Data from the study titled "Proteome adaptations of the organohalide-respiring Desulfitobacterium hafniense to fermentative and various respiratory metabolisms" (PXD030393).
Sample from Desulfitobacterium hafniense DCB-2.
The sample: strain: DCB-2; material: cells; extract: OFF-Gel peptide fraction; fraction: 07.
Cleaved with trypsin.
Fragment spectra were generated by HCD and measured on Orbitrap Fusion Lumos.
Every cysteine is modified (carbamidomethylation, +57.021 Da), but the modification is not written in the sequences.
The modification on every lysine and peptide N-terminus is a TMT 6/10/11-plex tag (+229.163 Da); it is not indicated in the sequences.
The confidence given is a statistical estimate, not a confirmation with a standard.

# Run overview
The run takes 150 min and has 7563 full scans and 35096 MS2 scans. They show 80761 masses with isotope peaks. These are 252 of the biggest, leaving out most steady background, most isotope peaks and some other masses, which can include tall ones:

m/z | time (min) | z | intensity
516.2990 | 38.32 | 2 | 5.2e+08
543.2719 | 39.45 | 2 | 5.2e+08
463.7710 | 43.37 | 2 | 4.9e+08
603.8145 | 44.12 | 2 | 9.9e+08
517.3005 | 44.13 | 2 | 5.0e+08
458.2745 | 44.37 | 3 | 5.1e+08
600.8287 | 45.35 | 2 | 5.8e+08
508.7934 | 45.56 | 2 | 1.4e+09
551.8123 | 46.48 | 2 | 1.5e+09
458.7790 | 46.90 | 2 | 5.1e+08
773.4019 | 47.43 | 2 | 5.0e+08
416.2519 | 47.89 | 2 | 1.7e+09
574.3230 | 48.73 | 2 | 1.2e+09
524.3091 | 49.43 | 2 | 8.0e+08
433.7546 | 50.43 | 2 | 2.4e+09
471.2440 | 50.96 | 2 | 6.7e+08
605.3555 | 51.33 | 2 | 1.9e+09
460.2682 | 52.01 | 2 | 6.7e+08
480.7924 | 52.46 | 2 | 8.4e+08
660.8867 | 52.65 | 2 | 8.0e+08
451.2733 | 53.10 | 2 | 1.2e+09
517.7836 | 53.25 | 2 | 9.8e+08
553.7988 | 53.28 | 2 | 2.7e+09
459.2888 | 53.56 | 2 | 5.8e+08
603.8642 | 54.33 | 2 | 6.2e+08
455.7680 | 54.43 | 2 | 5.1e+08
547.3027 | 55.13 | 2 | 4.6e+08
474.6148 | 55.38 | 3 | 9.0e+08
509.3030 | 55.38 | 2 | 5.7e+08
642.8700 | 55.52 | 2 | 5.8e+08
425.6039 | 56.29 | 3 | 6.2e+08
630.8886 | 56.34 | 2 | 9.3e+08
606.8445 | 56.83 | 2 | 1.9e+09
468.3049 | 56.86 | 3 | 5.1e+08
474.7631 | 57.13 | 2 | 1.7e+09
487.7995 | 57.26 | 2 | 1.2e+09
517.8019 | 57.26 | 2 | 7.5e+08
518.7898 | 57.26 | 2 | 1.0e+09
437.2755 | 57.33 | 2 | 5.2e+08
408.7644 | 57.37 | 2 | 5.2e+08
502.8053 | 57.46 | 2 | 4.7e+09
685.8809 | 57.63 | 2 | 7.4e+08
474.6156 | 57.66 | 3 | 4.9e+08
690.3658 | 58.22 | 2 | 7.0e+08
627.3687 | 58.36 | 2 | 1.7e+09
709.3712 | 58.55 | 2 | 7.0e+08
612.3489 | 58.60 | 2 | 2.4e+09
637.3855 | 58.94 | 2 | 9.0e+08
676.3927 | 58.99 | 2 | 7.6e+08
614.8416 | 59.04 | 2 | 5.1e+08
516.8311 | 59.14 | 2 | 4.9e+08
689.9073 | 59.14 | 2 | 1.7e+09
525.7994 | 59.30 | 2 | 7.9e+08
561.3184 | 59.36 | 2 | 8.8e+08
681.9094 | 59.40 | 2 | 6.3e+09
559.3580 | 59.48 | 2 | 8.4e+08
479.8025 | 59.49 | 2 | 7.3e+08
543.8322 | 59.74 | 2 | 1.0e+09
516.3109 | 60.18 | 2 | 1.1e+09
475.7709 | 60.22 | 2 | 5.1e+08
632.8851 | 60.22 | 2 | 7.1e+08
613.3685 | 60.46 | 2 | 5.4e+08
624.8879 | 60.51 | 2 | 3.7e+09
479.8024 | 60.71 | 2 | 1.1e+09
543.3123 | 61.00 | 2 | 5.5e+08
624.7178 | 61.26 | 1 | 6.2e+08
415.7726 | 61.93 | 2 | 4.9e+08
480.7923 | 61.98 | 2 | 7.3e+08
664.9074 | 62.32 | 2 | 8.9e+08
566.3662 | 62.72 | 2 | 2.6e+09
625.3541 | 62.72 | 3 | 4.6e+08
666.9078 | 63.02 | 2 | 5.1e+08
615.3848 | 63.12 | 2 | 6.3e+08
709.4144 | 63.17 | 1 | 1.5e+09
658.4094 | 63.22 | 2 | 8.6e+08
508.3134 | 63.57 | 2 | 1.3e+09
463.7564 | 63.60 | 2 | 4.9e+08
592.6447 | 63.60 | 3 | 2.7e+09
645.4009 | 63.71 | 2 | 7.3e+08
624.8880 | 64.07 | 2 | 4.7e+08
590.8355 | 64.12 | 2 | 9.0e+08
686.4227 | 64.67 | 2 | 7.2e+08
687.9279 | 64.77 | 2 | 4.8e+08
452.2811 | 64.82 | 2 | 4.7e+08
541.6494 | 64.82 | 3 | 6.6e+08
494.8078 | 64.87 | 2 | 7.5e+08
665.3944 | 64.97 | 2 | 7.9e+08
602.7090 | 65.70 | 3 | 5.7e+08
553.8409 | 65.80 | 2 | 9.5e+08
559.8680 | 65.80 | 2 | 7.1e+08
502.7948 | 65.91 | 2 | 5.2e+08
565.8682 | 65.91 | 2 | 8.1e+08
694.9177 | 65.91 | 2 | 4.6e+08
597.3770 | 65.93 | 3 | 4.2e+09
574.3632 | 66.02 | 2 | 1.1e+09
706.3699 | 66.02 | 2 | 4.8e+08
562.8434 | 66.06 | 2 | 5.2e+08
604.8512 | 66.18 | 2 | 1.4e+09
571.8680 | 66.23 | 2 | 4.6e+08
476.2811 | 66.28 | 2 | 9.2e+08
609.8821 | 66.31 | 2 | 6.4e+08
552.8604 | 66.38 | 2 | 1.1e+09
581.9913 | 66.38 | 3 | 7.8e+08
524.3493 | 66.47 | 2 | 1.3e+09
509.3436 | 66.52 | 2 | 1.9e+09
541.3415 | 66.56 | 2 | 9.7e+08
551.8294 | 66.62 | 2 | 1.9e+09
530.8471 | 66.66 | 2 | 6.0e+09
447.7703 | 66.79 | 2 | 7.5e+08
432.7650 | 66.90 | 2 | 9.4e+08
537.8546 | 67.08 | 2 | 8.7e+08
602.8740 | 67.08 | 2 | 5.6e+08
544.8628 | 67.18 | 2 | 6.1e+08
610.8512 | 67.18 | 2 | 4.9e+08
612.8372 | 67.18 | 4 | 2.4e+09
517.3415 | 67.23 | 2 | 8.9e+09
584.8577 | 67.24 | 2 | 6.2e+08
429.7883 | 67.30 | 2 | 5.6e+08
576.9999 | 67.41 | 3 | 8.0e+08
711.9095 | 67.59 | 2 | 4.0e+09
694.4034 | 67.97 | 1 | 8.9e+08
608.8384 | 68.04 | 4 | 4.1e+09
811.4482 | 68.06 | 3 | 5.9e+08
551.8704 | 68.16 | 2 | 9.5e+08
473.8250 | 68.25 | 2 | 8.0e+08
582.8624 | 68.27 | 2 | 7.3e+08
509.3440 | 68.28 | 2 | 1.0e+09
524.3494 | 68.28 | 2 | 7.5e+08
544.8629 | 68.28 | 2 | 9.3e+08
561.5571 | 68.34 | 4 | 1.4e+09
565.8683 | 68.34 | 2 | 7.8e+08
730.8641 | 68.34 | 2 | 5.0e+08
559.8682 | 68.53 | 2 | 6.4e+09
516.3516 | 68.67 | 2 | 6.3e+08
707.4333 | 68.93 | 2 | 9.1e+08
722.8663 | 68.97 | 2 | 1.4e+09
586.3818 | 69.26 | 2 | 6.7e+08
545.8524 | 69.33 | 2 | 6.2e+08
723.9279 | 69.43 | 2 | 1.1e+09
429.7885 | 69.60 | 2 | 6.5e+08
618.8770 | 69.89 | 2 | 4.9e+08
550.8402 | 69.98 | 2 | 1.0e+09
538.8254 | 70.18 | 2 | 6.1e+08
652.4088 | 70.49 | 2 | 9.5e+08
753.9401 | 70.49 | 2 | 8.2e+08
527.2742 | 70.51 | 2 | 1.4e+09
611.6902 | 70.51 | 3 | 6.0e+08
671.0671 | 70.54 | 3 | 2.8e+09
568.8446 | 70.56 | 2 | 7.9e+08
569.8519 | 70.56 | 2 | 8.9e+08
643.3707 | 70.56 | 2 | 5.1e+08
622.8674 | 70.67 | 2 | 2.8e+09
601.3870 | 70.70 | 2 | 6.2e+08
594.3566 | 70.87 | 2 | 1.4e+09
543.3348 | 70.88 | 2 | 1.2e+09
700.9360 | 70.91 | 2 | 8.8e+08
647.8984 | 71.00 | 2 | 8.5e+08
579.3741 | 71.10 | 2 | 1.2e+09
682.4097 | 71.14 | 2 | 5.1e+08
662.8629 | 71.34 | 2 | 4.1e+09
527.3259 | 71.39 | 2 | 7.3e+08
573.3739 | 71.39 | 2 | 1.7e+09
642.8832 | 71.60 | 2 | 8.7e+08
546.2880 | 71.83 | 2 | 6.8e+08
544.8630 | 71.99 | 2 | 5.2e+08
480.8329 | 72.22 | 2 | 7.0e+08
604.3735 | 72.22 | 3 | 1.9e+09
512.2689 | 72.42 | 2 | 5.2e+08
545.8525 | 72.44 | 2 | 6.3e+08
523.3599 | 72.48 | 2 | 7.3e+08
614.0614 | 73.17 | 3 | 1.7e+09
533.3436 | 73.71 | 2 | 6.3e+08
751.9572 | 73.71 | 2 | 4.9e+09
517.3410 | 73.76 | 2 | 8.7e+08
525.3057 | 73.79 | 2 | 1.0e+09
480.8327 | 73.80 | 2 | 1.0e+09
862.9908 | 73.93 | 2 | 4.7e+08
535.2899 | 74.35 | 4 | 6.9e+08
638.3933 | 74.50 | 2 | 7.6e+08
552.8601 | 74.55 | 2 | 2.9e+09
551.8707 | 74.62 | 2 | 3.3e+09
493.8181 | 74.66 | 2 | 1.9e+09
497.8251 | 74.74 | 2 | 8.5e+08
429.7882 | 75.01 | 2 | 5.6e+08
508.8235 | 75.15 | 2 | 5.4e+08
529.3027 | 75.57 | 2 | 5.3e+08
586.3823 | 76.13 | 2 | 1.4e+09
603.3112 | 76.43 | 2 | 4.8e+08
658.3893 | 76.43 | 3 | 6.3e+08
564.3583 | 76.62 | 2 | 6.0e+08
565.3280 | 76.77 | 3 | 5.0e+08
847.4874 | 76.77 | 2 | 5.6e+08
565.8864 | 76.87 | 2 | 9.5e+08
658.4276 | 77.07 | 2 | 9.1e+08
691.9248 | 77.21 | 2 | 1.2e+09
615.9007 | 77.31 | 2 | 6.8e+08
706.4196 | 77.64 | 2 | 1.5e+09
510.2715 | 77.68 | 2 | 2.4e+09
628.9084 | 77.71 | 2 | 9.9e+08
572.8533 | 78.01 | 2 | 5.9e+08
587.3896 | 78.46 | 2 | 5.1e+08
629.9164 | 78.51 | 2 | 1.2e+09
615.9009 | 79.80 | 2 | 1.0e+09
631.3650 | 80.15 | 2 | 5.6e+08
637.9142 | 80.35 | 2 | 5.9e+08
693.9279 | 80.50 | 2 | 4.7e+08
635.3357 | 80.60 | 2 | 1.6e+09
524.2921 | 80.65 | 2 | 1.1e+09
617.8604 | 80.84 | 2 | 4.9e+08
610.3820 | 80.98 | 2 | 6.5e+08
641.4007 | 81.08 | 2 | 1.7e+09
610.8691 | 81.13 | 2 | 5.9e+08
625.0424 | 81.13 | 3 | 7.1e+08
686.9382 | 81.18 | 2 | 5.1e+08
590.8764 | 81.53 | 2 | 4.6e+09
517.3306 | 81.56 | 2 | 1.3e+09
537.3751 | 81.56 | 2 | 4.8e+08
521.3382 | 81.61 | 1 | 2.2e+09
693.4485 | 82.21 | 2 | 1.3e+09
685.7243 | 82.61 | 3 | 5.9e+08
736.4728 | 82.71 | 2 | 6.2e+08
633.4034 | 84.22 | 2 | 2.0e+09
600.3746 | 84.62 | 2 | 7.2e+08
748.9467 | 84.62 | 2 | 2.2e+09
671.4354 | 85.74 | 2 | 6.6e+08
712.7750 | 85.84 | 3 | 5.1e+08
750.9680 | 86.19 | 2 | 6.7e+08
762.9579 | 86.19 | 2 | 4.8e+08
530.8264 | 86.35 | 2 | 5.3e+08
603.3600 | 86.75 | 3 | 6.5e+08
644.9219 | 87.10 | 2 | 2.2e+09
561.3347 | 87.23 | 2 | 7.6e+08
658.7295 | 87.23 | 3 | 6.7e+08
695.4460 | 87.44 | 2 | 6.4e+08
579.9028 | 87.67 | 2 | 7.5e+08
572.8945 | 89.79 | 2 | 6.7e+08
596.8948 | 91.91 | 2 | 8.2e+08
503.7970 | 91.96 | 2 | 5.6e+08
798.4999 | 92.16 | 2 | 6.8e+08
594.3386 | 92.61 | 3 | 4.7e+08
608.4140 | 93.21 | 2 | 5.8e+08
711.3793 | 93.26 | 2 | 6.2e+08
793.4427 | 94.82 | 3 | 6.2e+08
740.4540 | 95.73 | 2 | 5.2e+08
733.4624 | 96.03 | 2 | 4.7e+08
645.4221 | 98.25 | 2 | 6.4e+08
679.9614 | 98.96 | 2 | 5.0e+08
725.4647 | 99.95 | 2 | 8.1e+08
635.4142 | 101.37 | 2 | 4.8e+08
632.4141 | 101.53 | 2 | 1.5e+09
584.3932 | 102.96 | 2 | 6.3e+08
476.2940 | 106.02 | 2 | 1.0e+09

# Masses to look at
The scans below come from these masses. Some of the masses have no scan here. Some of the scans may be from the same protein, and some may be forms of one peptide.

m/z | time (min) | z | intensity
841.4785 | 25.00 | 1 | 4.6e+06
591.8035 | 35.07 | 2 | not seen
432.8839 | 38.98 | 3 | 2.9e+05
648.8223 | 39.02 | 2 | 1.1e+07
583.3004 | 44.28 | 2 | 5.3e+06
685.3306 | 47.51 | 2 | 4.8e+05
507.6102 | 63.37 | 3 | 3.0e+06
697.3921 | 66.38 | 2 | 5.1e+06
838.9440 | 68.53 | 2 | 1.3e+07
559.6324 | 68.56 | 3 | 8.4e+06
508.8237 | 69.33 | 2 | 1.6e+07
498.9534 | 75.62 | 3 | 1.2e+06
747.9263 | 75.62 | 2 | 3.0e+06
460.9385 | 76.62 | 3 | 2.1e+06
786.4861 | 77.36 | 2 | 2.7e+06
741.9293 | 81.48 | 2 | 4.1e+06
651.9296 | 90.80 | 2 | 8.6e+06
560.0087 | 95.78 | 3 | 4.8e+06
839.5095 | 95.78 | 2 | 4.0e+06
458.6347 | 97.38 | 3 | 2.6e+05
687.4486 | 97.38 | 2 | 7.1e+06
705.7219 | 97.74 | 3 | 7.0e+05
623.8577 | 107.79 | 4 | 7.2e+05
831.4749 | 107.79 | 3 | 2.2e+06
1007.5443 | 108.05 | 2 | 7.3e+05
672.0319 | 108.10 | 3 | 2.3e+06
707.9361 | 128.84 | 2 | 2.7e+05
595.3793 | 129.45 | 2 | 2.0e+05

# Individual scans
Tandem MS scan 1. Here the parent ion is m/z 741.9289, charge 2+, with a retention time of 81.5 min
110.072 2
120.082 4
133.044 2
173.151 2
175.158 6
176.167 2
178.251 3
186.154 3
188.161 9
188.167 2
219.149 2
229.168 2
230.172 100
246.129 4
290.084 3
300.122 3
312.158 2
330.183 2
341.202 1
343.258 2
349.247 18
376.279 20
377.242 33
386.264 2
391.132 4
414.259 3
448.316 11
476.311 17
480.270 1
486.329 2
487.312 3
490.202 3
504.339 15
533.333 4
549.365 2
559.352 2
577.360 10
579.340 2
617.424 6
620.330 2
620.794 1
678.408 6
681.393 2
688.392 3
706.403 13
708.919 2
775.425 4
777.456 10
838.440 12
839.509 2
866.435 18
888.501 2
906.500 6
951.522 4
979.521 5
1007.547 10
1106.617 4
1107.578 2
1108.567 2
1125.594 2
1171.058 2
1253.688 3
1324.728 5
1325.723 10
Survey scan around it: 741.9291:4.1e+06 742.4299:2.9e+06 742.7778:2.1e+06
Explained peaks: 376.279 -> y1 +K, 504.339 -> y2 +Q, 617.424 -> y3 +I, 777.456 -> y4 +C, 906.500 -> y5 +E, 1007.547 -> y6 +T, 1106.617 -> y7 +V, 377.242 -> b1 +F, 476.311 -> b2 +V, 577.360 -> b3 +T, 706.403 -> b4 +E, 866.435 -> b5 +C, 979.521 -> b6 +I, 1107.578 -> b7 +Q, 486.329 -> y2-H2O, 487.312 -> y2-NH3, 559.352 -> b3-H2O, 688.392 -> b4-H2O, 349.247 -> a1, 448.316 -> a2, 549.365 -> a3, 678.408 -> a4, 838.440 -> a5, 951.522 -> a6, 290.084 -> int(EC), 391.132 -> int(TEC), 490.202 -> int(VTEC), 120.082 -> imm(F), 133.044 -> imm(C(cam)), 230.172 -> whole tag
Hits:
1. FVTECIQK: near certain

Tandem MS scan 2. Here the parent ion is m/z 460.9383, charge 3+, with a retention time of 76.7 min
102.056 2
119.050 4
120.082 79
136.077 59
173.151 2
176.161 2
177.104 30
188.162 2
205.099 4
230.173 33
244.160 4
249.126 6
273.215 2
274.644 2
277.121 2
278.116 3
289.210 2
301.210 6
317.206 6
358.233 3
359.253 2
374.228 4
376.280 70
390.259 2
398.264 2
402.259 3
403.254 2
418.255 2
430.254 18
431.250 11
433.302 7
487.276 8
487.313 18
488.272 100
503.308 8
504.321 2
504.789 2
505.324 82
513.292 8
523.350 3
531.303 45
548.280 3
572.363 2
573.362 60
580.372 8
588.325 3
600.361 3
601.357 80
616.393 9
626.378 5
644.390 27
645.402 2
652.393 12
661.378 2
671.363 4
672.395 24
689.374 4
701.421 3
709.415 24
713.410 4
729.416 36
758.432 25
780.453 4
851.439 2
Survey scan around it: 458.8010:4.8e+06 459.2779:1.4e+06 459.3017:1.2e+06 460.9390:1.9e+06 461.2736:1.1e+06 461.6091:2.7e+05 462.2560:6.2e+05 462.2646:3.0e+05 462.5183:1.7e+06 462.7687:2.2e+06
Explained peaks: 376.280 -> y1 +K, 505.324 -> y2 +E, 652.393 -> y3 +F, 709.415 -> y4 +G, 780.453 -> y5 +A, 317.206 -> b1 +S, 374.228 -> b2 +G, 431.250 -> b3 +G, 488.272 -> b4 +G, 601.357 -> b5 +L, 672.395 -> b6 +A, 729.416 -> b7 +G, 359.253 -> y1-NH3, 487.313 -> y2-H2O, 244.160 -> y2-H2O 2+, 289.210 -> a1, 403.254 -> a3, 573.362 -> a5, 701.421 -> a7, 177.104 -> int(GF-CO), 205.099 -> int(GF), 249.126 -> int(FE-CO), 277.121 -> int(FE), 102.056 -> imm(E), 120.082 -> imm(F), 230.173 -> whole tag
Hits:
1. SGGGLAGFEK: near certain

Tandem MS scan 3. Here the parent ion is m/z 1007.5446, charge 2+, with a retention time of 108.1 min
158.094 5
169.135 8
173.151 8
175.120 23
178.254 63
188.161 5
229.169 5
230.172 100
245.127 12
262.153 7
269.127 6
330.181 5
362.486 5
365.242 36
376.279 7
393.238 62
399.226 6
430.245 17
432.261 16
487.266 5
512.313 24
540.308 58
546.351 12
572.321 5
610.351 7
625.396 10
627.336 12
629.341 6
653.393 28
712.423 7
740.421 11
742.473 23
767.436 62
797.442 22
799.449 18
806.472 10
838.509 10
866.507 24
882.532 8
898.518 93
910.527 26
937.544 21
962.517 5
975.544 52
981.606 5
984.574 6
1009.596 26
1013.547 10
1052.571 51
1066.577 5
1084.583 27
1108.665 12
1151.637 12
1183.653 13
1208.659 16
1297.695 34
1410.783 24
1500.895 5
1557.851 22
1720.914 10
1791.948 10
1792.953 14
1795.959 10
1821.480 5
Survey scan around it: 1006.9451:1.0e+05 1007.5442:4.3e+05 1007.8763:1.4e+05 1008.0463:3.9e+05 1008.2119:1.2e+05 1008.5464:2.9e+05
Explained peaks: 175.120 -> y1 +R, 262.153 -> y2 +S, 432.261 -> y4 +AV, 962.517 -> y10, 393.238 -> b1 +Y, 540.308 -> b2 +F, 653.393 -> b3 +L, 767.436 -> b4 +N, 866.507 -> b5 +V, 937.544 -> b6 +A, 1052.571 -> b7 +D, 1151.637 -> b8 +V, 1208.659 -> b9 +G, 158.094 -> y1-NH3, 245.127 -> y2-NH3, 572.321 -> y6-CH4SO, 629.341 -> y7-CH4SO, 799.449 -> y9-CH4SO, 898.518 -> y10-CH4SO, 1013.547 -> y11-CH4SO, 1084.583 -> y12-CH4SO, 1183.653 -> y13-CH4SO, 1297.695 -> y14-CH4SO, 1410.783 -> y15-CH4SO, 1557.851 -> y16-CH4SO, 365.242 -> a1, 512.313 -> a2, 625.396 -> a3, 838.509 -> a5, 975.544 -> precursor-CH4SO 2+, 230.172 -> whole tag
Hits:
1. YFLNVADVGLGGM(ox)AVSR: near certain

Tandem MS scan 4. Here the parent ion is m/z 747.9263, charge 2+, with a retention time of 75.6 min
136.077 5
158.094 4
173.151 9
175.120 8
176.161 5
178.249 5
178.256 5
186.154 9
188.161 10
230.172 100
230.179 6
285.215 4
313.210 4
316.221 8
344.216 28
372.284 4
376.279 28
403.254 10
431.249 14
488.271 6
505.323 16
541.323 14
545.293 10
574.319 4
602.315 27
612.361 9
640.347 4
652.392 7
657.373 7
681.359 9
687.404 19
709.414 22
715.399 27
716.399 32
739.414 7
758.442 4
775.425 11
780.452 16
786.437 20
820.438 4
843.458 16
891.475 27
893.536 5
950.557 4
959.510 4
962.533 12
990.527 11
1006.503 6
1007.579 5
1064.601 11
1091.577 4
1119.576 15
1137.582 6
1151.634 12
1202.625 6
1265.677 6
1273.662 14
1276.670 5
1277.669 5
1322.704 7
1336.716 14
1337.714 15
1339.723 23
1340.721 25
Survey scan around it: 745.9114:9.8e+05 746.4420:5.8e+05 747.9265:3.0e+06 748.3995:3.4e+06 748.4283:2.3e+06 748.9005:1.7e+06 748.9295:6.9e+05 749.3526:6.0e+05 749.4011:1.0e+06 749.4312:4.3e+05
Compared with scan 2, the neutral mass is about 114.04 Da heavier. Shared peaks include that scan's y1, y2, y3, y4 and y5. Shifted by that mass: that scan's b1 to 431.249 (b2 here), b2 to 488.271 (b3 here), b3 to 545.293 (b4 here), b4 to 602.315 (b5 here), b5 to 715.399 (b6 here).
Explained peaks: 376.279 -> y1 +K, 505.323 -> y2 +E, 652.392 -> y3 +F, 709.414 -> y4 +G, 780.452 -> y5 +A, 893.536 -> y6 +L, 950.557 -> y7 +G, 1007.579 -> y8 +G, 1064.601 -> y9 +G, 1151.634 -> y10 +S, 344.216 -> b1 +N, 431.249 -> b2 +S, 488.271 -> b3 +G, 545.293 -> b4 +G, 602.315 -> b5 +G, 715.399 -> b6 +L, 786.437 -> b7 +A, 843.458 -> b8 +G, 990.527 -> b9 +F, 1119.576 -> b10 +E, 316.221 -> a1, 403.254 -> a2, 574.319 -> a5, 687.404 -> a6, 758.442 -> a7, 962.533 -> a9, 1091.577 -> a10, 739.414 -> precursor-NH3 2+, 230.172 -> whole tag
Hits:
1. NSGGGLAGFEK: near certain

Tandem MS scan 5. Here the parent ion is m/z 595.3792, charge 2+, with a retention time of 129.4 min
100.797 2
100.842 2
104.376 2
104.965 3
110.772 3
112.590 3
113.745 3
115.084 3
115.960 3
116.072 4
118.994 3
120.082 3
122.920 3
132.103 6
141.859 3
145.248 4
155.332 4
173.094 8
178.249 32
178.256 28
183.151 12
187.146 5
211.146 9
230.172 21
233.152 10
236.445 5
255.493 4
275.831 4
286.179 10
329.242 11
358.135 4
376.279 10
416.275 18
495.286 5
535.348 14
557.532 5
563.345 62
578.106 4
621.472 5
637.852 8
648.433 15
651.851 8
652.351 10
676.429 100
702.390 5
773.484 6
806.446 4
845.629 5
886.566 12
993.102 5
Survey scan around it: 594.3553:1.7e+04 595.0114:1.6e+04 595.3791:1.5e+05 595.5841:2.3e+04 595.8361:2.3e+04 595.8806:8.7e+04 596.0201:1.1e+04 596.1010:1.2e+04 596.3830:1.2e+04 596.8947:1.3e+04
Explained peaks: 132.103 -> y1 +L, 233.152 -> y2 +T, 329.242 -> b1 +V, 416.275 -> b2 +S, 563.345 -> b3 +F, 676.429 -> b4 +L, 773.484 -> b5 +P, 886.566 -> b6 +L, 286.179 -> y3-H2O, 535.348 -> a3, 648.433 -> a4, 173.094 -> int(AT), 183.151 -> int(LP-CO), 211.146 -> int(LP), 120.082 -> imm(F), 230.172 -> whole tag
Hits:
1. VSFLPLATL: near certain

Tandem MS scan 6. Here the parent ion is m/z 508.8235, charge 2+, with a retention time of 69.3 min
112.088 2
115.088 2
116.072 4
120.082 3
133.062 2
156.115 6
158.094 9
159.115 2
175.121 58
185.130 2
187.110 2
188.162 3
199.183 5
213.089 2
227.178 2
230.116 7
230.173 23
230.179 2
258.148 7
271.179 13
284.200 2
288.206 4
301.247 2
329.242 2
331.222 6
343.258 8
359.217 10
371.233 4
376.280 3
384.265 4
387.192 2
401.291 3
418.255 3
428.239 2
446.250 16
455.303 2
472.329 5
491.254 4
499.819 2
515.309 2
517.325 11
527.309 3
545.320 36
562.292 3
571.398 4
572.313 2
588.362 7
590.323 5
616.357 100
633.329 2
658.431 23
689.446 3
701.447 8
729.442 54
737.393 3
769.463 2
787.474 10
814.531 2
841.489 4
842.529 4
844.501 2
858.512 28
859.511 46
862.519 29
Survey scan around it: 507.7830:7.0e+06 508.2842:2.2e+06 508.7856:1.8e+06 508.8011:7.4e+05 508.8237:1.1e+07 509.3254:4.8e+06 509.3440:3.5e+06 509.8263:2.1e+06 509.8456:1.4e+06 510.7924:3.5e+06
Explained peaks: 175.121 -> y1 +R, 288.206 -> y2 +I, 401.291 -> y3 +L, 472.329 -> y4 +A, 571.398 -> y5 +V, 658.431 -> y6 +S, 359.217 -> b1 +E, 446.250 -> b2 +S, 545.320 -> b3 +V, 616.357 -> b4 +A, 729.442 -> b5 +L, 842.529 -> b6 +I, 158.094 -> y1-NH3, 271.179 -> y2-NH3, 384.265 -> y3-NH3, 455.303 -> y4-NH3, 428.239 -> b2-H2O, 527.309 -> b3-H2O, 331.222 -> a1, 418.255 -> a2, 517.325 -> a3, 588.362 -> a4, 701.447 -> a5, 814.531 -> a6, 499.819 -> precursor-H2O 2+, 159.115 -> int(SV-CO), 185.130 -> int(AL), 187.110 -> int(SV), 199.183 -> int(LI-CO), 227.178 -> int(LI), 258.148 -> int(SVA), 284.200 -> int(VAL), 371.233 -> int(SVAL), 112.088 -> imm(R-NH3), 230.173 -> whole tag
Hits:
1. ESVALIR: near certain

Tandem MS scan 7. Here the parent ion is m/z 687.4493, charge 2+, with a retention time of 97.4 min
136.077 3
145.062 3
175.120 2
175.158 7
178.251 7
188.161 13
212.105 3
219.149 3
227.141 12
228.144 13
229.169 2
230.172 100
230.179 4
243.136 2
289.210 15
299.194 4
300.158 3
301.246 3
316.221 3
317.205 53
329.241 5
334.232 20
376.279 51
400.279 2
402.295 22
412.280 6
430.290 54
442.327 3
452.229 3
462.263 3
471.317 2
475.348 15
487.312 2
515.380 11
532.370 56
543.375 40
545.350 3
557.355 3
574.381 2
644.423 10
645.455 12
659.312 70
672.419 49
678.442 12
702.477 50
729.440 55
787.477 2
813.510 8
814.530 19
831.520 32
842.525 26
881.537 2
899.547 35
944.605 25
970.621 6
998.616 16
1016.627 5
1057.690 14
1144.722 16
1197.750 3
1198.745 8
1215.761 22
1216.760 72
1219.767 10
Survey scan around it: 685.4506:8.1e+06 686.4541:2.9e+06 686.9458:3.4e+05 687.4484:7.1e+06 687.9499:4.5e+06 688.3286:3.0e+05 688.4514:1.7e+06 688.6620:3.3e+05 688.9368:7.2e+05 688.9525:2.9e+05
Explained peaks: 376.279 -> y1 +K, 475.348 -> y2 +V, 532.370 -> y3 +G, 645.455 -> y4 +I, 702.477 -> y5 +G, 831.520 -> y6 +E, 944.605 -> y7 +L, 1057.690 -> y8 +L, 317.205 -> b1 +S, 430.290 -> b2 +L, 543.375 -> b3 +L, 672.419 -> b4 +E, 729.440 -> b5 +G, 842.525 -> b6 +I, 899.547 -> b7 +G, 998.616 -> b8 +V, 813.510 -> y6-H2O, 412.280 -> b2-H2O, 881.537 -> b7-H2O, 289.210 -> a1, 402.295 -> a2, 515.380 -> a3, 644.423 -> a4, 814.530 -> a6, 970.621 -> a8, 678.442 -> precursor-H2O 2+, 243.136 -> int(LE), 300.158 -> int(LEG), 230.172 -> whole tag
Hits:
1. SLLEGIGVK: near certain

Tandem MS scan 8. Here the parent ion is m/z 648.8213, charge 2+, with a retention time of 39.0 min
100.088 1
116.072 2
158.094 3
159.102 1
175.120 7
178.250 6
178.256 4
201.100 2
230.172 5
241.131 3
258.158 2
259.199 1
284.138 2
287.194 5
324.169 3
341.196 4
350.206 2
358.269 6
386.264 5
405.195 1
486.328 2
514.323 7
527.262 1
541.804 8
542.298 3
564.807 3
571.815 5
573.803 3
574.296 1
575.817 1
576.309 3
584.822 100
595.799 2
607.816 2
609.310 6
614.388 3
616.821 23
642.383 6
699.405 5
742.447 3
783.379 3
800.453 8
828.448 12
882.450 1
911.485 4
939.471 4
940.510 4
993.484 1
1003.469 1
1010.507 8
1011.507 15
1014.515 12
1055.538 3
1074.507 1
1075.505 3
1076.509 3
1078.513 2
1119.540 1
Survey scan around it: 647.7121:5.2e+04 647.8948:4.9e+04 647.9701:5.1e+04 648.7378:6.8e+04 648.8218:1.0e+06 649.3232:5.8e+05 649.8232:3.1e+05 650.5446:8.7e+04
Explained peaks: 175.120 -> y1 +R, 287.194 -> b1 +G, 386.264 -> b2 +V, 514.323 -> b3 +Q, 642.383 -> b4 +Q, 699.405 -> b5 +G, 828.448 -> b6 +E, 158.094 -> y1-NH3, 258.158 -> y2-CH4SO, 405.195 -> y3-CH4SO, 911.485 -> b7-CH4SO, 259.199 -> a1, 358.269 -> a2, 486.328 -> a3, 614.388 -> a4, 800.453 -> a6, 616.821 -> precursor-CH4SO 2+, 230.172 -> whole tag
Hits:
1. GVQQGEM(ox)M(ox)R: near certain

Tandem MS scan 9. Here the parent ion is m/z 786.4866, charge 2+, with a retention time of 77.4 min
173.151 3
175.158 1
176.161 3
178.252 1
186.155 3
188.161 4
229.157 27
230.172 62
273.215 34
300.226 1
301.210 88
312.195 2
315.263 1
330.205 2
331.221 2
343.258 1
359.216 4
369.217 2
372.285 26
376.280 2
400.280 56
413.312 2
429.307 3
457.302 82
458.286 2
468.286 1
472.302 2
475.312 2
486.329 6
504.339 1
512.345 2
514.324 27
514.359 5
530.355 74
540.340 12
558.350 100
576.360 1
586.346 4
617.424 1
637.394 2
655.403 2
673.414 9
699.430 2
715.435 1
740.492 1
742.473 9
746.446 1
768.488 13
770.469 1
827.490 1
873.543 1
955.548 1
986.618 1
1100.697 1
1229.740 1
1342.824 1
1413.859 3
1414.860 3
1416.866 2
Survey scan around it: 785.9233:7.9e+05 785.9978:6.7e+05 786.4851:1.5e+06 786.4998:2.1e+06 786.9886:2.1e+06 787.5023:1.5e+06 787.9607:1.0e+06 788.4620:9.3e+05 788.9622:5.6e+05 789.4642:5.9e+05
Explained peaks: 376.280 -> y1 +K, 504.339 -> y2 +Q, 617.424 -> y3 +I, 873.543 -> y6 +AGQ, 359.216 -> b1 +E, 458.286 -> b2 +V, 586.346 -> b3 +Q, 699.430 -> b4 +L, 770.469 -> b5 +A, 827.490 -> b6 +G, 955.548 -> b7 +Q, 486.329 -> y2-H2O, 331.221 -> a1, 558.350 -> a3, 742.473 -> a5, 230.172 -> whole tag
Hits:
1. EVQLAGQIQK: near certain

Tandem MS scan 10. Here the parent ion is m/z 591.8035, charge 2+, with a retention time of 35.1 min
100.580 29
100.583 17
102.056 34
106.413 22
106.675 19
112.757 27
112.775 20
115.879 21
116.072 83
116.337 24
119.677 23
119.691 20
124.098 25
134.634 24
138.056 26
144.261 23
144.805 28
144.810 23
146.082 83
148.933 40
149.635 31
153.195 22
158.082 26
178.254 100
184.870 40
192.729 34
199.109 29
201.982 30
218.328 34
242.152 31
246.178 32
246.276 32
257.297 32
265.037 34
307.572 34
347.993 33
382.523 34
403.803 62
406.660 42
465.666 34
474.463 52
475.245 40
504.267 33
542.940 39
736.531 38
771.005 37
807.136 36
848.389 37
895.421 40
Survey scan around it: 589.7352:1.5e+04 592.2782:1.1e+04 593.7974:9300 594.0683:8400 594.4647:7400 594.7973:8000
Explained peaks: none made
Hits: unassigned

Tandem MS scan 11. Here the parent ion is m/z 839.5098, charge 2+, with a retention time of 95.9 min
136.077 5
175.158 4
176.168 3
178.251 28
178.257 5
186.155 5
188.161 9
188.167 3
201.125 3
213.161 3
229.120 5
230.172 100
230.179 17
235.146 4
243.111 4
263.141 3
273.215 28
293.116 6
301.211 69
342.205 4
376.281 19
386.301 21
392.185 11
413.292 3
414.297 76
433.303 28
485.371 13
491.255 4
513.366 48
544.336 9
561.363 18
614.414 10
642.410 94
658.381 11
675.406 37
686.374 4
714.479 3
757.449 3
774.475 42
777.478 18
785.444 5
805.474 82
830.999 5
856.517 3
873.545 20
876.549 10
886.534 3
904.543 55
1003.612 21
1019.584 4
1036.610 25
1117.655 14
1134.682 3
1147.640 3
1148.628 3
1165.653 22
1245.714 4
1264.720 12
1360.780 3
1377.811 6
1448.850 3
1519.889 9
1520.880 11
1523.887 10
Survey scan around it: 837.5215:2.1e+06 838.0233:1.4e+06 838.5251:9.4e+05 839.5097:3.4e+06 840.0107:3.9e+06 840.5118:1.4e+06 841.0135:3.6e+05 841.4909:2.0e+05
Explained peaks: 376.281 -> y1 +K, 433.303 -> y2 +G, 561.363 -> y3 +Q, 675.406 -> y4 +N, 774.475 -> y5 +V, 873.545 -> y6 +V, 1036.610 -> y7 +Y, 1165.653 -> y8 +E, 1264.720 -> y9 +V, 1377.811 -> y10 +L, 301.211 -> b1 +A, 414.297 -> b2 +L, 513.366 -> b3 +V, 642.410 -> b4 +E, 805.474 -> b5 +Y, 904.543 -> b6 +V, 1003.612 -> b7 +V, 1117.655 -> b8 +N, 1245.714 -> b9 +Q, 544.336 -> y3-NH3, 658.381 -> y4-NH3, 757.449 -> y5-NH3, 856.517 -> y6-NH3, 1019.584 -> y7-NH3, 1147.640 -> y8-H2O, 1148.628 -> y8-NH3, 1360.780 -> y10-NH3, 886.534 -> b6-H2O, 273.215 -> a1, 386.301 -> a2, 485.371 -> a3, 614.414 -> a4, 777.478 -> a5, 876.549 -> a6, 830.999 -> precursor-NH3 2+, 201.125 -> int(VE-CO), 213.161 -> int(LV), 229.120 -> int(VE), 235.146 -> int(YV-CO), 243.111 -> int(NQ), 263.141 -> int(YV), 293.116 -> int(EY), 342.205 -> int(LVE), 392.185 -> int(VEY), 491.255 -> int(VEYV), 136.077 -> imm(Y), 230.172 -> whole tag
Hits:
1. ALVEYVVNQGK: near certain

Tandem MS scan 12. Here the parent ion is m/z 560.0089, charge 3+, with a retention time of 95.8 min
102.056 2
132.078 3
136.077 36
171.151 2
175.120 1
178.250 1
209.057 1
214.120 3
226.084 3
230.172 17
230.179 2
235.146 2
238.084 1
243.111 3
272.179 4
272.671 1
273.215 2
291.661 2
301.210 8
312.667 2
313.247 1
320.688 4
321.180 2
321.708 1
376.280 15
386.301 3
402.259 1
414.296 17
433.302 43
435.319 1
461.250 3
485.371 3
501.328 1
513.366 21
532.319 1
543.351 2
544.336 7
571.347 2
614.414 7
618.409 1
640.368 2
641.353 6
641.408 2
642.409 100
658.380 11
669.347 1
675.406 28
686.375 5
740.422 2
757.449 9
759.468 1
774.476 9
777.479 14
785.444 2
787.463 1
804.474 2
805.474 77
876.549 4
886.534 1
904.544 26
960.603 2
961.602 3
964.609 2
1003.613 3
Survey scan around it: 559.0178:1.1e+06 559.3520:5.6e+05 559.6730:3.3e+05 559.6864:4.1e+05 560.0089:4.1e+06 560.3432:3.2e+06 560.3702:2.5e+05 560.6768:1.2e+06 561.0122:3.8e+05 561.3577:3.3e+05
Same neutral mass as scan 11, in a different charge state and at about the same time. Shared peaks include that scan's b4, b5, b6, b7, y1, y2, y4 and y5.
Explained peaks: 376.280 -> y1 +K, 433.302 -> y2 +G, 675.406 -> y4 +NQ, 774.476 -> y5 +V, 301.210 -> b1 +A, 414.296 -> b2 +L, 513.366 -> b3 +V, 642.409 -> b4 +E, 805.474 -> b5 +Y, 904.544 -> b6 +V, 1003.613 -> b7 +V, 543.351 -> y3-H2O, 544.336 -> y3-NH3, 272.671 -> y3-NH3 2+, 658.380 -> y4-NH3, 757.449 -> y5-NH3, 787.463 -> b5-H2O, 886.534 -> b6-H2O, 273.215 -> a1, 386.301 -> a2, 485.371 -> a3, 614.414 -> a4, 777.479 -> a5, 876.549 -> a6, 214.120 -> int(VN), 243.111 -> int(NQ), 102.056 -> imm(E), 136.077 -> imm(Y), 230.172 -> whole tag
Hits:
1. ALVEYVVNQGK: near certain

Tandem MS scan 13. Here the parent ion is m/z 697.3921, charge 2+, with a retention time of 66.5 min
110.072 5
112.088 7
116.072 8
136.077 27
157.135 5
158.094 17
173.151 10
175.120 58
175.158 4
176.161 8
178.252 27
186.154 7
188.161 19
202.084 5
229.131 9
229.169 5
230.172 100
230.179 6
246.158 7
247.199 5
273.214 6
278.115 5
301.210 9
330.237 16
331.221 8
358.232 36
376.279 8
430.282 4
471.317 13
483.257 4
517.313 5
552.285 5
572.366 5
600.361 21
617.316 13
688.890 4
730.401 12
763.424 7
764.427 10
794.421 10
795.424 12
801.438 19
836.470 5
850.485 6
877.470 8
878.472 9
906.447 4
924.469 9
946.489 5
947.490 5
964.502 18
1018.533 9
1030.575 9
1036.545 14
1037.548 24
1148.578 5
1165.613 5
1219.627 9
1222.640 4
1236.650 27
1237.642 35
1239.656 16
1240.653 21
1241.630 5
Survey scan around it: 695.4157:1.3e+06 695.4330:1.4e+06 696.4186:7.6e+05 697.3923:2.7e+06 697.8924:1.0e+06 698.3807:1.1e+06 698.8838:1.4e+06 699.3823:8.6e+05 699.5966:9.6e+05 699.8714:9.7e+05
Explained peaks: 175.120 -> y1 +R, 246.158 -> y2 +A, 430.282 -> y4 +AI, 517.313 -> y5 +S, 794.421 -> y7 +YN, 1036.545 -> y9 +IE, 358.232 -> b1 +Q, 471.317 -> b2 +I, 600.361 -> b3 +E, 763.424 -> b4 +Y, 877.470 -> b5 +N, 964.502 -> b6 +S, 158.094 -> y1-NH3, 229.131 -> y2-NH3, 906.447 -> y8-NH3, 1018.533 -> y9-H2O, 946.489 -> b6-H2O, 330.237 -> a1, 572.366 -> a3, 112.088 -> imm(R-NH3), 136.077 -> imm(Y), 230.172 -> whole tag, 878.472 -> b5 iso1, 947.490 -> b6-H2O iso1
Hits:
1. QIEYNSAIAR: near certain

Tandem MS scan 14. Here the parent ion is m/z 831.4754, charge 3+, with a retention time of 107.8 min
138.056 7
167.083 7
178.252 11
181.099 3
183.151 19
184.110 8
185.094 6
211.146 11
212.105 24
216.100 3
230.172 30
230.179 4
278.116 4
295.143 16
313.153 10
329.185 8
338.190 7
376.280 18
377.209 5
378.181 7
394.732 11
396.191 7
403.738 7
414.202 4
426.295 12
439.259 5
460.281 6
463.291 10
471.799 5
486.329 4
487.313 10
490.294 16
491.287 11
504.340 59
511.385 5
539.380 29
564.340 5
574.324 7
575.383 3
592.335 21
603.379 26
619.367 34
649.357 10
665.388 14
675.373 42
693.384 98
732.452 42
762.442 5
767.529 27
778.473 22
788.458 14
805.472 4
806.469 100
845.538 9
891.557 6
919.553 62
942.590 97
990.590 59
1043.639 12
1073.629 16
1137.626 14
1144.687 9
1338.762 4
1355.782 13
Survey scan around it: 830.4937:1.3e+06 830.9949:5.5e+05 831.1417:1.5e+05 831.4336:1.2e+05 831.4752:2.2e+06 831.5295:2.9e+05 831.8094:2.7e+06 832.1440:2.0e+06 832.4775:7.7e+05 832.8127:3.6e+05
Explained peaks: 376.280 -> y1 +K, 504.340 -> y2 +Q, 619.367 -> y3 +D, 732.452 -> y4 +L, 845.538 -> y5 +I, 942.590 -> y6 +P, 471.799 -> y6 2+, 1043.639 -> y7 +T, 1144.687 -> y8 +T, 1355.782 -> y10 +PN, 491.287 -> b3 +GGF, 592.335 -> b4 +T, 693.384 -> b5 +T, 806.469 -> b6 +I, 919.553 -> b7 +L, 990.590 -> b8 +A, 1137.626 -> b9 +M(ox), 486.329 -> y2-H2O, 487.313 -> y2-NH3, 564.340 -> y8-NH3 2+, 1338.762 -> y10-NH3, 574.324 -> b4-H2O, 675.373 -> b5-H2O, 788.458 -> b6-H2O, 1073.629 -> b9-CH4SO, 463.291 -> a3, 665.388 -> a5, 778.473 -> a6, 891.557 -> a7, 183.151 -> int(PI-CO), 184.110 -> int(PN-CO), 211.146 -> int(PI), 212.105 -> int(PN), 216.100 -> int(NT), 295.143 -> int(PNT-H2O), 313.153 -> int(PNT), 414.202 -> int(PNTT), 439.259 -> int(PILD), 230.172 -> whole tag
Hits:
1. GGFTTILAM(ox)PNTTPILDQK: near certain

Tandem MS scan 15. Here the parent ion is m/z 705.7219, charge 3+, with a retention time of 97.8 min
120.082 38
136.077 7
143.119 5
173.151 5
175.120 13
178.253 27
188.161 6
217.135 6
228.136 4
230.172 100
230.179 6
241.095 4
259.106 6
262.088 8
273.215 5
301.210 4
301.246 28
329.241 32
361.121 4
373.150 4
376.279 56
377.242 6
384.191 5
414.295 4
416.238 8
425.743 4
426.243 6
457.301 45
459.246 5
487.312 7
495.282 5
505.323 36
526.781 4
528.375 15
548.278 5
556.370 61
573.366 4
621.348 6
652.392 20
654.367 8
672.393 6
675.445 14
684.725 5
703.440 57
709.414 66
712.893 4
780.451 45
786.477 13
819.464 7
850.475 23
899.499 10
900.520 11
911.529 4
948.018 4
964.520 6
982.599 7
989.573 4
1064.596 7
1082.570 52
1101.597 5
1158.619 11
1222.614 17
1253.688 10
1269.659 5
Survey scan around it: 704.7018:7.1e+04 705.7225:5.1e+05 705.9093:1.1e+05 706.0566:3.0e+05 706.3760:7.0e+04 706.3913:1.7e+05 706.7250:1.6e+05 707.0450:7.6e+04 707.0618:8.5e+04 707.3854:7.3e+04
Compared with scan 4, this peptide measures about 620.31 Da heavier. Recurring here: scan 4's y1, y2, y3, y4, y5 and y9. Shifted by that mass: that scan's b1 to 964.520 (b6 here), b5 to 1222.614 (b10 here).
Explained peaks: 376.279 -> y1 +K, 505.323 -> y2 +E, 652.392 -> y3 +F, 709.414 -> y4 +G, 780.451 -> y5 +A, 1064.596 -> y9, 329.241 -> b1 +V, 457.301 -> b2 +Q, 556.370 -> b3 +V, 703.440 -> b4 +F, 850.475 -> b5 +M(ox), 964.520 -> b6 +N, 1222.614 -> b10, 487.312 -> y2-H2O, 989.573 -> y8-H2O, 786.477 -> b5-CH4SO, 900.520 -> b6-CH4SO, 1101.597 -> b9-CH4SO, 1158.619 -> b10-CH4SO, 301.246 -> a1, 528.375 -> a3, 675.445 -> a4, 228.136 -> int(QV), 241.095 -> int(NSG-H2O), 259.106 -> int(NSG), 262.088 -> int(M(ox)N), 120.082 -> imm(F), 230.172 -> whole tag
Hits:
1. VQVFM(ox)NSGGGLAGFEK: near certain

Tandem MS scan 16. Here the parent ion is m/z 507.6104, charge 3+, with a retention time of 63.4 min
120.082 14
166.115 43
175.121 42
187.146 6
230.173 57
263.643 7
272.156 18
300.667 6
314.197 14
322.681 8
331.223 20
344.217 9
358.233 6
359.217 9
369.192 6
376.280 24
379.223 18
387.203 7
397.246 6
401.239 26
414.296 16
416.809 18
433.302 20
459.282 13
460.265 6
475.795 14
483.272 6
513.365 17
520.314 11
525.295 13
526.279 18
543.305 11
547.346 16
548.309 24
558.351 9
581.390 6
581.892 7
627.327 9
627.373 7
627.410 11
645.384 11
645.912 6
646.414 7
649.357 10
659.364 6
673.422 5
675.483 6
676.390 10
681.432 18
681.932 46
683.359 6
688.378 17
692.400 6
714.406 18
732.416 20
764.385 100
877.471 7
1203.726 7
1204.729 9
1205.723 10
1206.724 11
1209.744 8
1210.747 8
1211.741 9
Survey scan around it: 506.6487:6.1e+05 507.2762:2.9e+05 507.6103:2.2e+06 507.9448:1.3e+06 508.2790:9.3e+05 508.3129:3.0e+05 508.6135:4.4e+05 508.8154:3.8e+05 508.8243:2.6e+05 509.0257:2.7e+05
Explained peaks: 175.121 -> y1 +R, 331.223 -> y2 +R, 166.115 -> y2 2+, 543.305 -> y4 +PD, 272.156 -> y4 2+, 322.681 -> y5 2+ +T, 379.223 -> y6 2+ +I, 344.217 -> b1 +N, 401.239 -> b2 +G, 548.309 -> b3 +F, 649.357 -> b4 +T, 764.385 -> b5 +D, 877.471 -> b6 +I, 314.197 -> y2-NH3, 525.295 -> y4-H2O, 526.279 -> y4-NH3, 263.643 -> y4-NH3 2+, 627.327 -> y5-NH3, 520.314 -> a3, 369.192 -> int(PDR), 120.082 -> imm(F), 230.173 -> whole tag
Hits:
1. NGFTDITPDRR: near certain

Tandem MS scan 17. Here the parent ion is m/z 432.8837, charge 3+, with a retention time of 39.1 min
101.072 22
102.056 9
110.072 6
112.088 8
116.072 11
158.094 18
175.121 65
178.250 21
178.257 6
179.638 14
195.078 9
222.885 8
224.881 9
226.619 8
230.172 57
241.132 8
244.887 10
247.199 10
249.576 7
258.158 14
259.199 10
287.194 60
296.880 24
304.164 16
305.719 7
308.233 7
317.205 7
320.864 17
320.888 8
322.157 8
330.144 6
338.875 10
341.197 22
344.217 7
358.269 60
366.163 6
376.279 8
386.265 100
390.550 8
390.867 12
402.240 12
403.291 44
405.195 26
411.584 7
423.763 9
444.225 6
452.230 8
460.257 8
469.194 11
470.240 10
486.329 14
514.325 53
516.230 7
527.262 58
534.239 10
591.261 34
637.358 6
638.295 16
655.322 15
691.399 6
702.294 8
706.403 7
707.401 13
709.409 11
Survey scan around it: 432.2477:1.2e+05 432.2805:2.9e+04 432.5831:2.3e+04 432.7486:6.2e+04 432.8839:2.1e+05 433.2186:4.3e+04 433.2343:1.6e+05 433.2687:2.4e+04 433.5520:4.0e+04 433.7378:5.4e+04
The same neutral mass as scan 8, at another charge and at about the same time. The peaks in common include scan 8's b1, b2, b3 and y1.
Explained peaks: 175.121 -> y1 +R, 322.157 -> y2 +M(ox), 469.194 -> y3 +M(ox), 287.194 -> b1 +G, 386.265 -> b2 +V, 514.325 -> b3 +Q, 158.094 -> y1-NH3, 258.158 -> y2-CH4SO, 405.195 -> y3-CH4SO, 534.239 -> y4-CH4SO, 591.261 -> y5-CH4SO, 259.199 -> a1, 358.269 -> a2, 486.329 -> a3, 101.072 -> imm(Q), 102.056 -> imm(E), 112.088 -> imm(R-NH3), 230.172 -> whole tag
Hits:
1. GVQQGEM(ox)M(ox)R: near certain

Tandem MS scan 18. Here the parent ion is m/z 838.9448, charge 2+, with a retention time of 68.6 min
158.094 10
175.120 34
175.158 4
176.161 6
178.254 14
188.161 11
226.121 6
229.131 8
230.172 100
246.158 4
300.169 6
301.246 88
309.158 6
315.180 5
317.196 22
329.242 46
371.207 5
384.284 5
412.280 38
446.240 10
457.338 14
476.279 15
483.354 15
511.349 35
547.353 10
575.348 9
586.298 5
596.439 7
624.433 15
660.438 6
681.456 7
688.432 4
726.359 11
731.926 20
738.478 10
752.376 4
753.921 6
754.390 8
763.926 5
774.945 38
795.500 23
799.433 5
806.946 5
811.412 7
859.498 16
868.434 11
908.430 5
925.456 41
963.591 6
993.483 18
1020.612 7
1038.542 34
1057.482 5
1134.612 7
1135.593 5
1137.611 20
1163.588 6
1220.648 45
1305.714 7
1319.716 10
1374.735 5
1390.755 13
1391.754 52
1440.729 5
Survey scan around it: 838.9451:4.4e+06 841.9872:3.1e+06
Explained peaks: 175.120 -> y1 +R, 246.158 -> y2 +A, 317.196 -> y3 +A, 446.240 -> y4 +E, 329.242 -> b1 +V, 476.279 -> b2 +M(ox), 575.348 -> b3 +V, 688.432 -> b4 +I, 859.498 -> b7 +GGG, 158.094 -> y1-NH3, 229.131 -> y2-NH3, 300.169 -> y3-NH3, 586.298 -> y6-CH4SO, 754.390 -> y8-CH4SO, 811.412 -> y9-CH4SO, 868.434 -> y10-CH4SO, 925.456 -> y11-CH4SO, 1038.542 -> y12-CH4SO, 1137.611 -> y13-CH4SO, 412.280 -> b2-CH4SO, 511.349 -> b3-CH4SO, 624.433 -> b4-CH4SO, 681.456 -> b5-CH4SO, 738.478 -> b6-CH4SO, 795.500 -> b7-CH4SO, 963.591 -> b9-CH4SO, 1020.612 -> b10-CH4SO, 301.246 -> a1, 547.353 -> a3, 660.438 -> a4, 806.946 -> precursor-CH4SO 2+, 226.121 -> int(GPA), 230.172 -> whole tag
Hits:
1. VM(ox)VIGGGPAGM(ox)EAAR: near certain

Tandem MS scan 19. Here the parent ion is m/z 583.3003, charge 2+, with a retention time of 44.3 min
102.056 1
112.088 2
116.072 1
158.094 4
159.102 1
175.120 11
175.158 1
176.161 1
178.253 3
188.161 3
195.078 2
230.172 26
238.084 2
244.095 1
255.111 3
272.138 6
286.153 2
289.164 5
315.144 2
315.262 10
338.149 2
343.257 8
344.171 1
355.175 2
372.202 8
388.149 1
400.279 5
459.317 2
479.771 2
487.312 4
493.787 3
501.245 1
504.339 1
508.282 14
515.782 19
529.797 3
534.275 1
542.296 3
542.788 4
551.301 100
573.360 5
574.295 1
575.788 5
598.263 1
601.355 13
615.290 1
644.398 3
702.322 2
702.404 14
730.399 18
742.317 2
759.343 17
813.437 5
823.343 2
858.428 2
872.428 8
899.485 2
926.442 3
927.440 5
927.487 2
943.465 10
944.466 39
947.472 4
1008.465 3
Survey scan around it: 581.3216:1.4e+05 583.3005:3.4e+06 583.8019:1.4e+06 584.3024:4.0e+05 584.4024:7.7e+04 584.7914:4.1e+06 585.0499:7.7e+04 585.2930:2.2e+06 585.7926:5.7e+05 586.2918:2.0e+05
Explained peaks: 175.120 -> y1 +R, 289.164 -> y2 +N, 823.343 -> y7, 343.257 -> b1 +I, 400.279 -> b2 +G, 487.312 -> b3 +S, 601.355 -> b4 +N, 730.399 -> b5 +E, 158.094 -> y1-NH3, 272.138 -> y2-NH3, 372.202 -> y3-CH4SO, 501.245 -> y4-CH4SO, 615.290 -> y5-CH4SO, 702.322 -> y6-CH4SO, 759.343 -> y7-CH4SO, 813.437 -> b6-CH4SO, 927.487 -> b7-CH4SO, 315.262 -> a1, 459.317 -> a3, 573.360 -> a4, 702.404 -> a5, 551.301 -> precursor-CH4SO 2+, 574.295 -> precursor-H2O 2+, 388.149 -> int(GSNE), 102.056 -> imm(E), 112.088 -> imm(R-NH3), 230.172 -> whole tag
Hits:
1. IGSNEM(ox)NR: near certain

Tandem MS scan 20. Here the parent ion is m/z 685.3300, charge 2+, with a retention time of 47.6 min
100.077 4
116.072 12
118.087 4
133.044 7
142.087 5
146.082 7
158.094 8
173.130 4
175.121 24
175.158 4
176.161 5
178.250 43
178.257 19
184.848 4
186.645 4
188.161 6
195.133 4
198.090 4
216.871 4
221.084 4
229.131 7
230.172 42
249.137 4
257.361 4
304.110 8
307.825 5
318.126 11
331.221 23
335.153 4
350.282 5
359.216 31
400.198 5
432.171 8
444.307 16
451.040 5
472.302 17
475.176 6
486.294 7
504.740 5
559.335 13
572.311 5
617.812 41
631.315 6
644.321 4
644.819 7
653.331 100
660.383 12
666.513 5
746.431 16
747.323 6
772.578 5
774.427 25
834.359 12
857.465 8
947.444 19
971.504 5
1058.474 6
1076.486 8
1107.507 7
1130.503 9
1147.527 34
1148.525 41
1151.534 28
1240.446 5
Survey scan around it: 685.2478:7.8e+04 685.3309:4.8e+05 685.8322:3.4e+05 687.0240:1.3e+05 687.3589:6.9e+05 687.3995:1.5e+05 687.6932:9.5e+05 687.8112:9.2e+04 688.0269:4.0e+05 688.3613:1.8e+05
Explained peaks: 175.121 -> y1 +R, 335.153 -> y2 +C, 359.216 -> b1 +E, 472.302 -> b2 +I, 559.335 -> b3 +S, 660.383 -> b4 +T, 774.427 -> b5 +N, 158.094 -> y1-NH3, 318.126 -> y2-NH3, 432.171 -> y3-NH3, 747.323 -> y6-CH4SO, 834.359 -> y7-CH4SO, 947.444 -> y8-CH4SO, 857.465 -> b6-CH4SO, 971.504 -> b7-CH4SO, 331.221 -> a1, 444.307 -> a2, 746.431 -> a5, 653.331 -> precursor-CH4SO 2+, 133.044 -> imm(C(cam)), 230.172 -> whole tag
Hits:
1. EISTNM(ox)NCR: very likely

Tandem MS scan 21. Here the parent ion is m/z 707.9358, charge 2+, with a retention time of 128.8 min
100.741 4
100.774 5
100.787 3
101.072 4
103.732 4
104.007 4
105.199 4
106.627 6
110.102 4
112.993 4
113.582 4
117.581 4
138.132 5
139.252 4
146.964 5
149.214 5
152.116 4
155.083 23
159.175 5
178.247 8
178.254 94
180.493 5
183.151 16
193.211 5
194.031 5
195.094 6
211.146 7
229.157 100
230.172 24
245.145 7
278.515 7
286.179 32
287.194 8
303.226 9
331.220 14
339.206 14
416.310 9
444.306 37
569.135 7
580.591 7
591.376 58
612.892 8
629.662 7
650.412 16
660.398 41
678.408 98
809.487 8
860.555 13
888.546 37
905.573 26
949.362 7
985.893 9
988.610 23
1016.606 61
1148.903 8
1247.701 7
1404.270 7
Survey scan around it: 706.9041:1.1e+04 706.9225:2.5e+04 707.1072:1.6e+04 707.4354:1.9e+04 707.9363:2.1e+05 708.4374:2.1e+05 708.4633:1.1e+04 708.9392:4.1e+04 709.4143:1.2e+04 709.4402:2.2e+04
Explained peaks: 229.157 -> y2 +PL, 286.179 -> y3 +G, 331.220 -> b1 +T, 444.306 -> b2 +L, 591.376 -> b3 +F, 678.408 -> b4 +S, 888.546 -> b6 +PL, 1016.606 -> b7 +Q, 211.146 -> y2-H2O, 660.398 -> b4-H2O, 303.226 -> a1, 416.310 -> a2, 650.412 -> a4, 860.555 -> a6, 988.610 -> a7, 155.083 -> int(GP), 339.206 -> int(PLQ), 101.072 -> imm(Q), 230.172 -> whole tag
Hits:
1. TLFSPLQIGPL: near certain

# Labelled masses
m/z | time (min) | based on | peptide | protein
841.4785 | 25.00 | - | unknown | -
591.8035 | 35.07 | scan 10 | unknown | -
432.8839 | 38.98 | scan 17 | GVQQGEM(ox)M(ox)R | pyrC
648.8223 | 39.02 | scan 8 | GVQQGEM(ox)M(ox)R | pyrC
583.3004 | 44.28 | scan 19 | IGSNEM(ox)NR | NADH:flavin oxidoreductase/NADH oxidase (B8FPP1)
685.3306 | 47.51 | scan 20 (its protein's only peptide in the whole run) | EISTNM(ox)NCR | PTS lactose transporter subunit IIC (Q24YT3) (rests on one peptide)
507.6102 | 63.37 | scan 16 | NGFTDITPDRR | L-lactate permease (B8G2Q8)
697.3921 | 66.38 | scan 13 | QIEYNSAIAR | DSY1109
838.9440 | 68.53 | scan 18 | VM(ox)VIGGGPAGM(ox)EAAR | NADH:flavin oxidoreductase/NADH oxidase (B8FPP1)
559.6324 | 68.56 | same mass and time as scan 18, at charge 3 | VM(ox)VIGGGPAGM(ox)EAAR | NADH:flavin oxidoreductase/NADH oxidase (B8FPP1)
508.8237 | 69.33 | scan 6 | ESVALIR | pyrC
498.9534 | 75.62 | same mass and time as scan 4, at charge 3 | NSGGGLAGFEK | L-lactate permease (B8G2Q8)
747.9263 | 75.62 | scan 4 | NSGGGLAGFEK | L-lactate permease (B8G2Q8)
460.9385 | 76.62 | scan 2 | SGGGLAGFEK | L-lactate permease (B8G2Q8)
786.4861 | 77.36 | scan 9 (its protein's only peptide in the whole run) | EVQLAGQIQK | Putative PAS/PAC sensor protein (B8FVN6) (rests on one peptide)
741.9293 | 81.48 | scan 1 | FVTECIQK | NADH:flavin oxidoreductase/NADH oxidase (B8FPP1)
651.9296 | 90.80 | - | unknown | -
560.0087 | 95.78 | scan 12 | ALVEYVVNQGK | pyrC
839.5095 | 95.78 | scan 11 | ALVEYVVNQGK | pyrC
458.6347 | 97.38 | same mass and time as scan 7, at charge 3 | SLLEGIGVK | NADH:flavin oxidoreductase/NADH oxidase (B8FPP1)
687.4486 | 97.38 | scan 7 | SLLEGIGVK | NADH:flavin oxidoreductase/NADH oxidase (B8FPP1)
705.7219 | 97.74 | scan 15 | VQVFM(ox)NSGGGLAGFEK | L-lactate permease (B8G2Q8)
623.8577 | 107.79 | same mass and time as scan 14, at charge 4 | GGFTTILAM(ox)PNTTPILDQK | pyrC
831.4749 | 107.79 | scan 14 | GGFTTILAM(ox)PNTTPILDQK | pyrC
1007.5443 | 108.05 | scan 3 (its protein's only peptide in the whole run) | YFLNVADVGLGGM(ox)AVSR | Diacylglycerol kinase catalytic region (B8FX46) (rests on one peptide)
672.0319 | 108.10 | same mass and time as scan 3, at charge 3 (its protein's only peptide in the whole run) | YFLNVADVGLGGM(ox)AVSR | Diacylglycerol kinase catalytic region (B8FX46) (rests on one peptide)
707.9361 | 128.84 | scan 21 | TLFSPLQIGPL | NADH:flavin oxidoreductase/NADH oxidase (B8FPP1)
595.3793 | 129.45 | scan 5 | VSFLPLATL | L-lactate permease (B8G2Q8)

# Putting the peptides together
- Scans 1, 7, 18, 19 and 21: 5 peptides of NADH:flavin oxidoreductase/NADH oxidase (Dhaf_1659, B8FPP1). These scans cover residues 81-91, 247-254, 451-458, 492-506 and 712-720 of its 748 residues.
- Scans 2, 4, 5, 15 and 16: 5 peptides of L-lactate permease (Dhaf_3390, B8G2Q8). These scans cover residues 93-103, 340-348 and 421-436 of its 601 residues.
- Scans 6, 8, 11, 12, 14 and 17: 4 peptides of Dihydroorotase (pyrC, B8FT12). These scans cover residues 92-121, 163-171 and 245-251 of its 434 residues.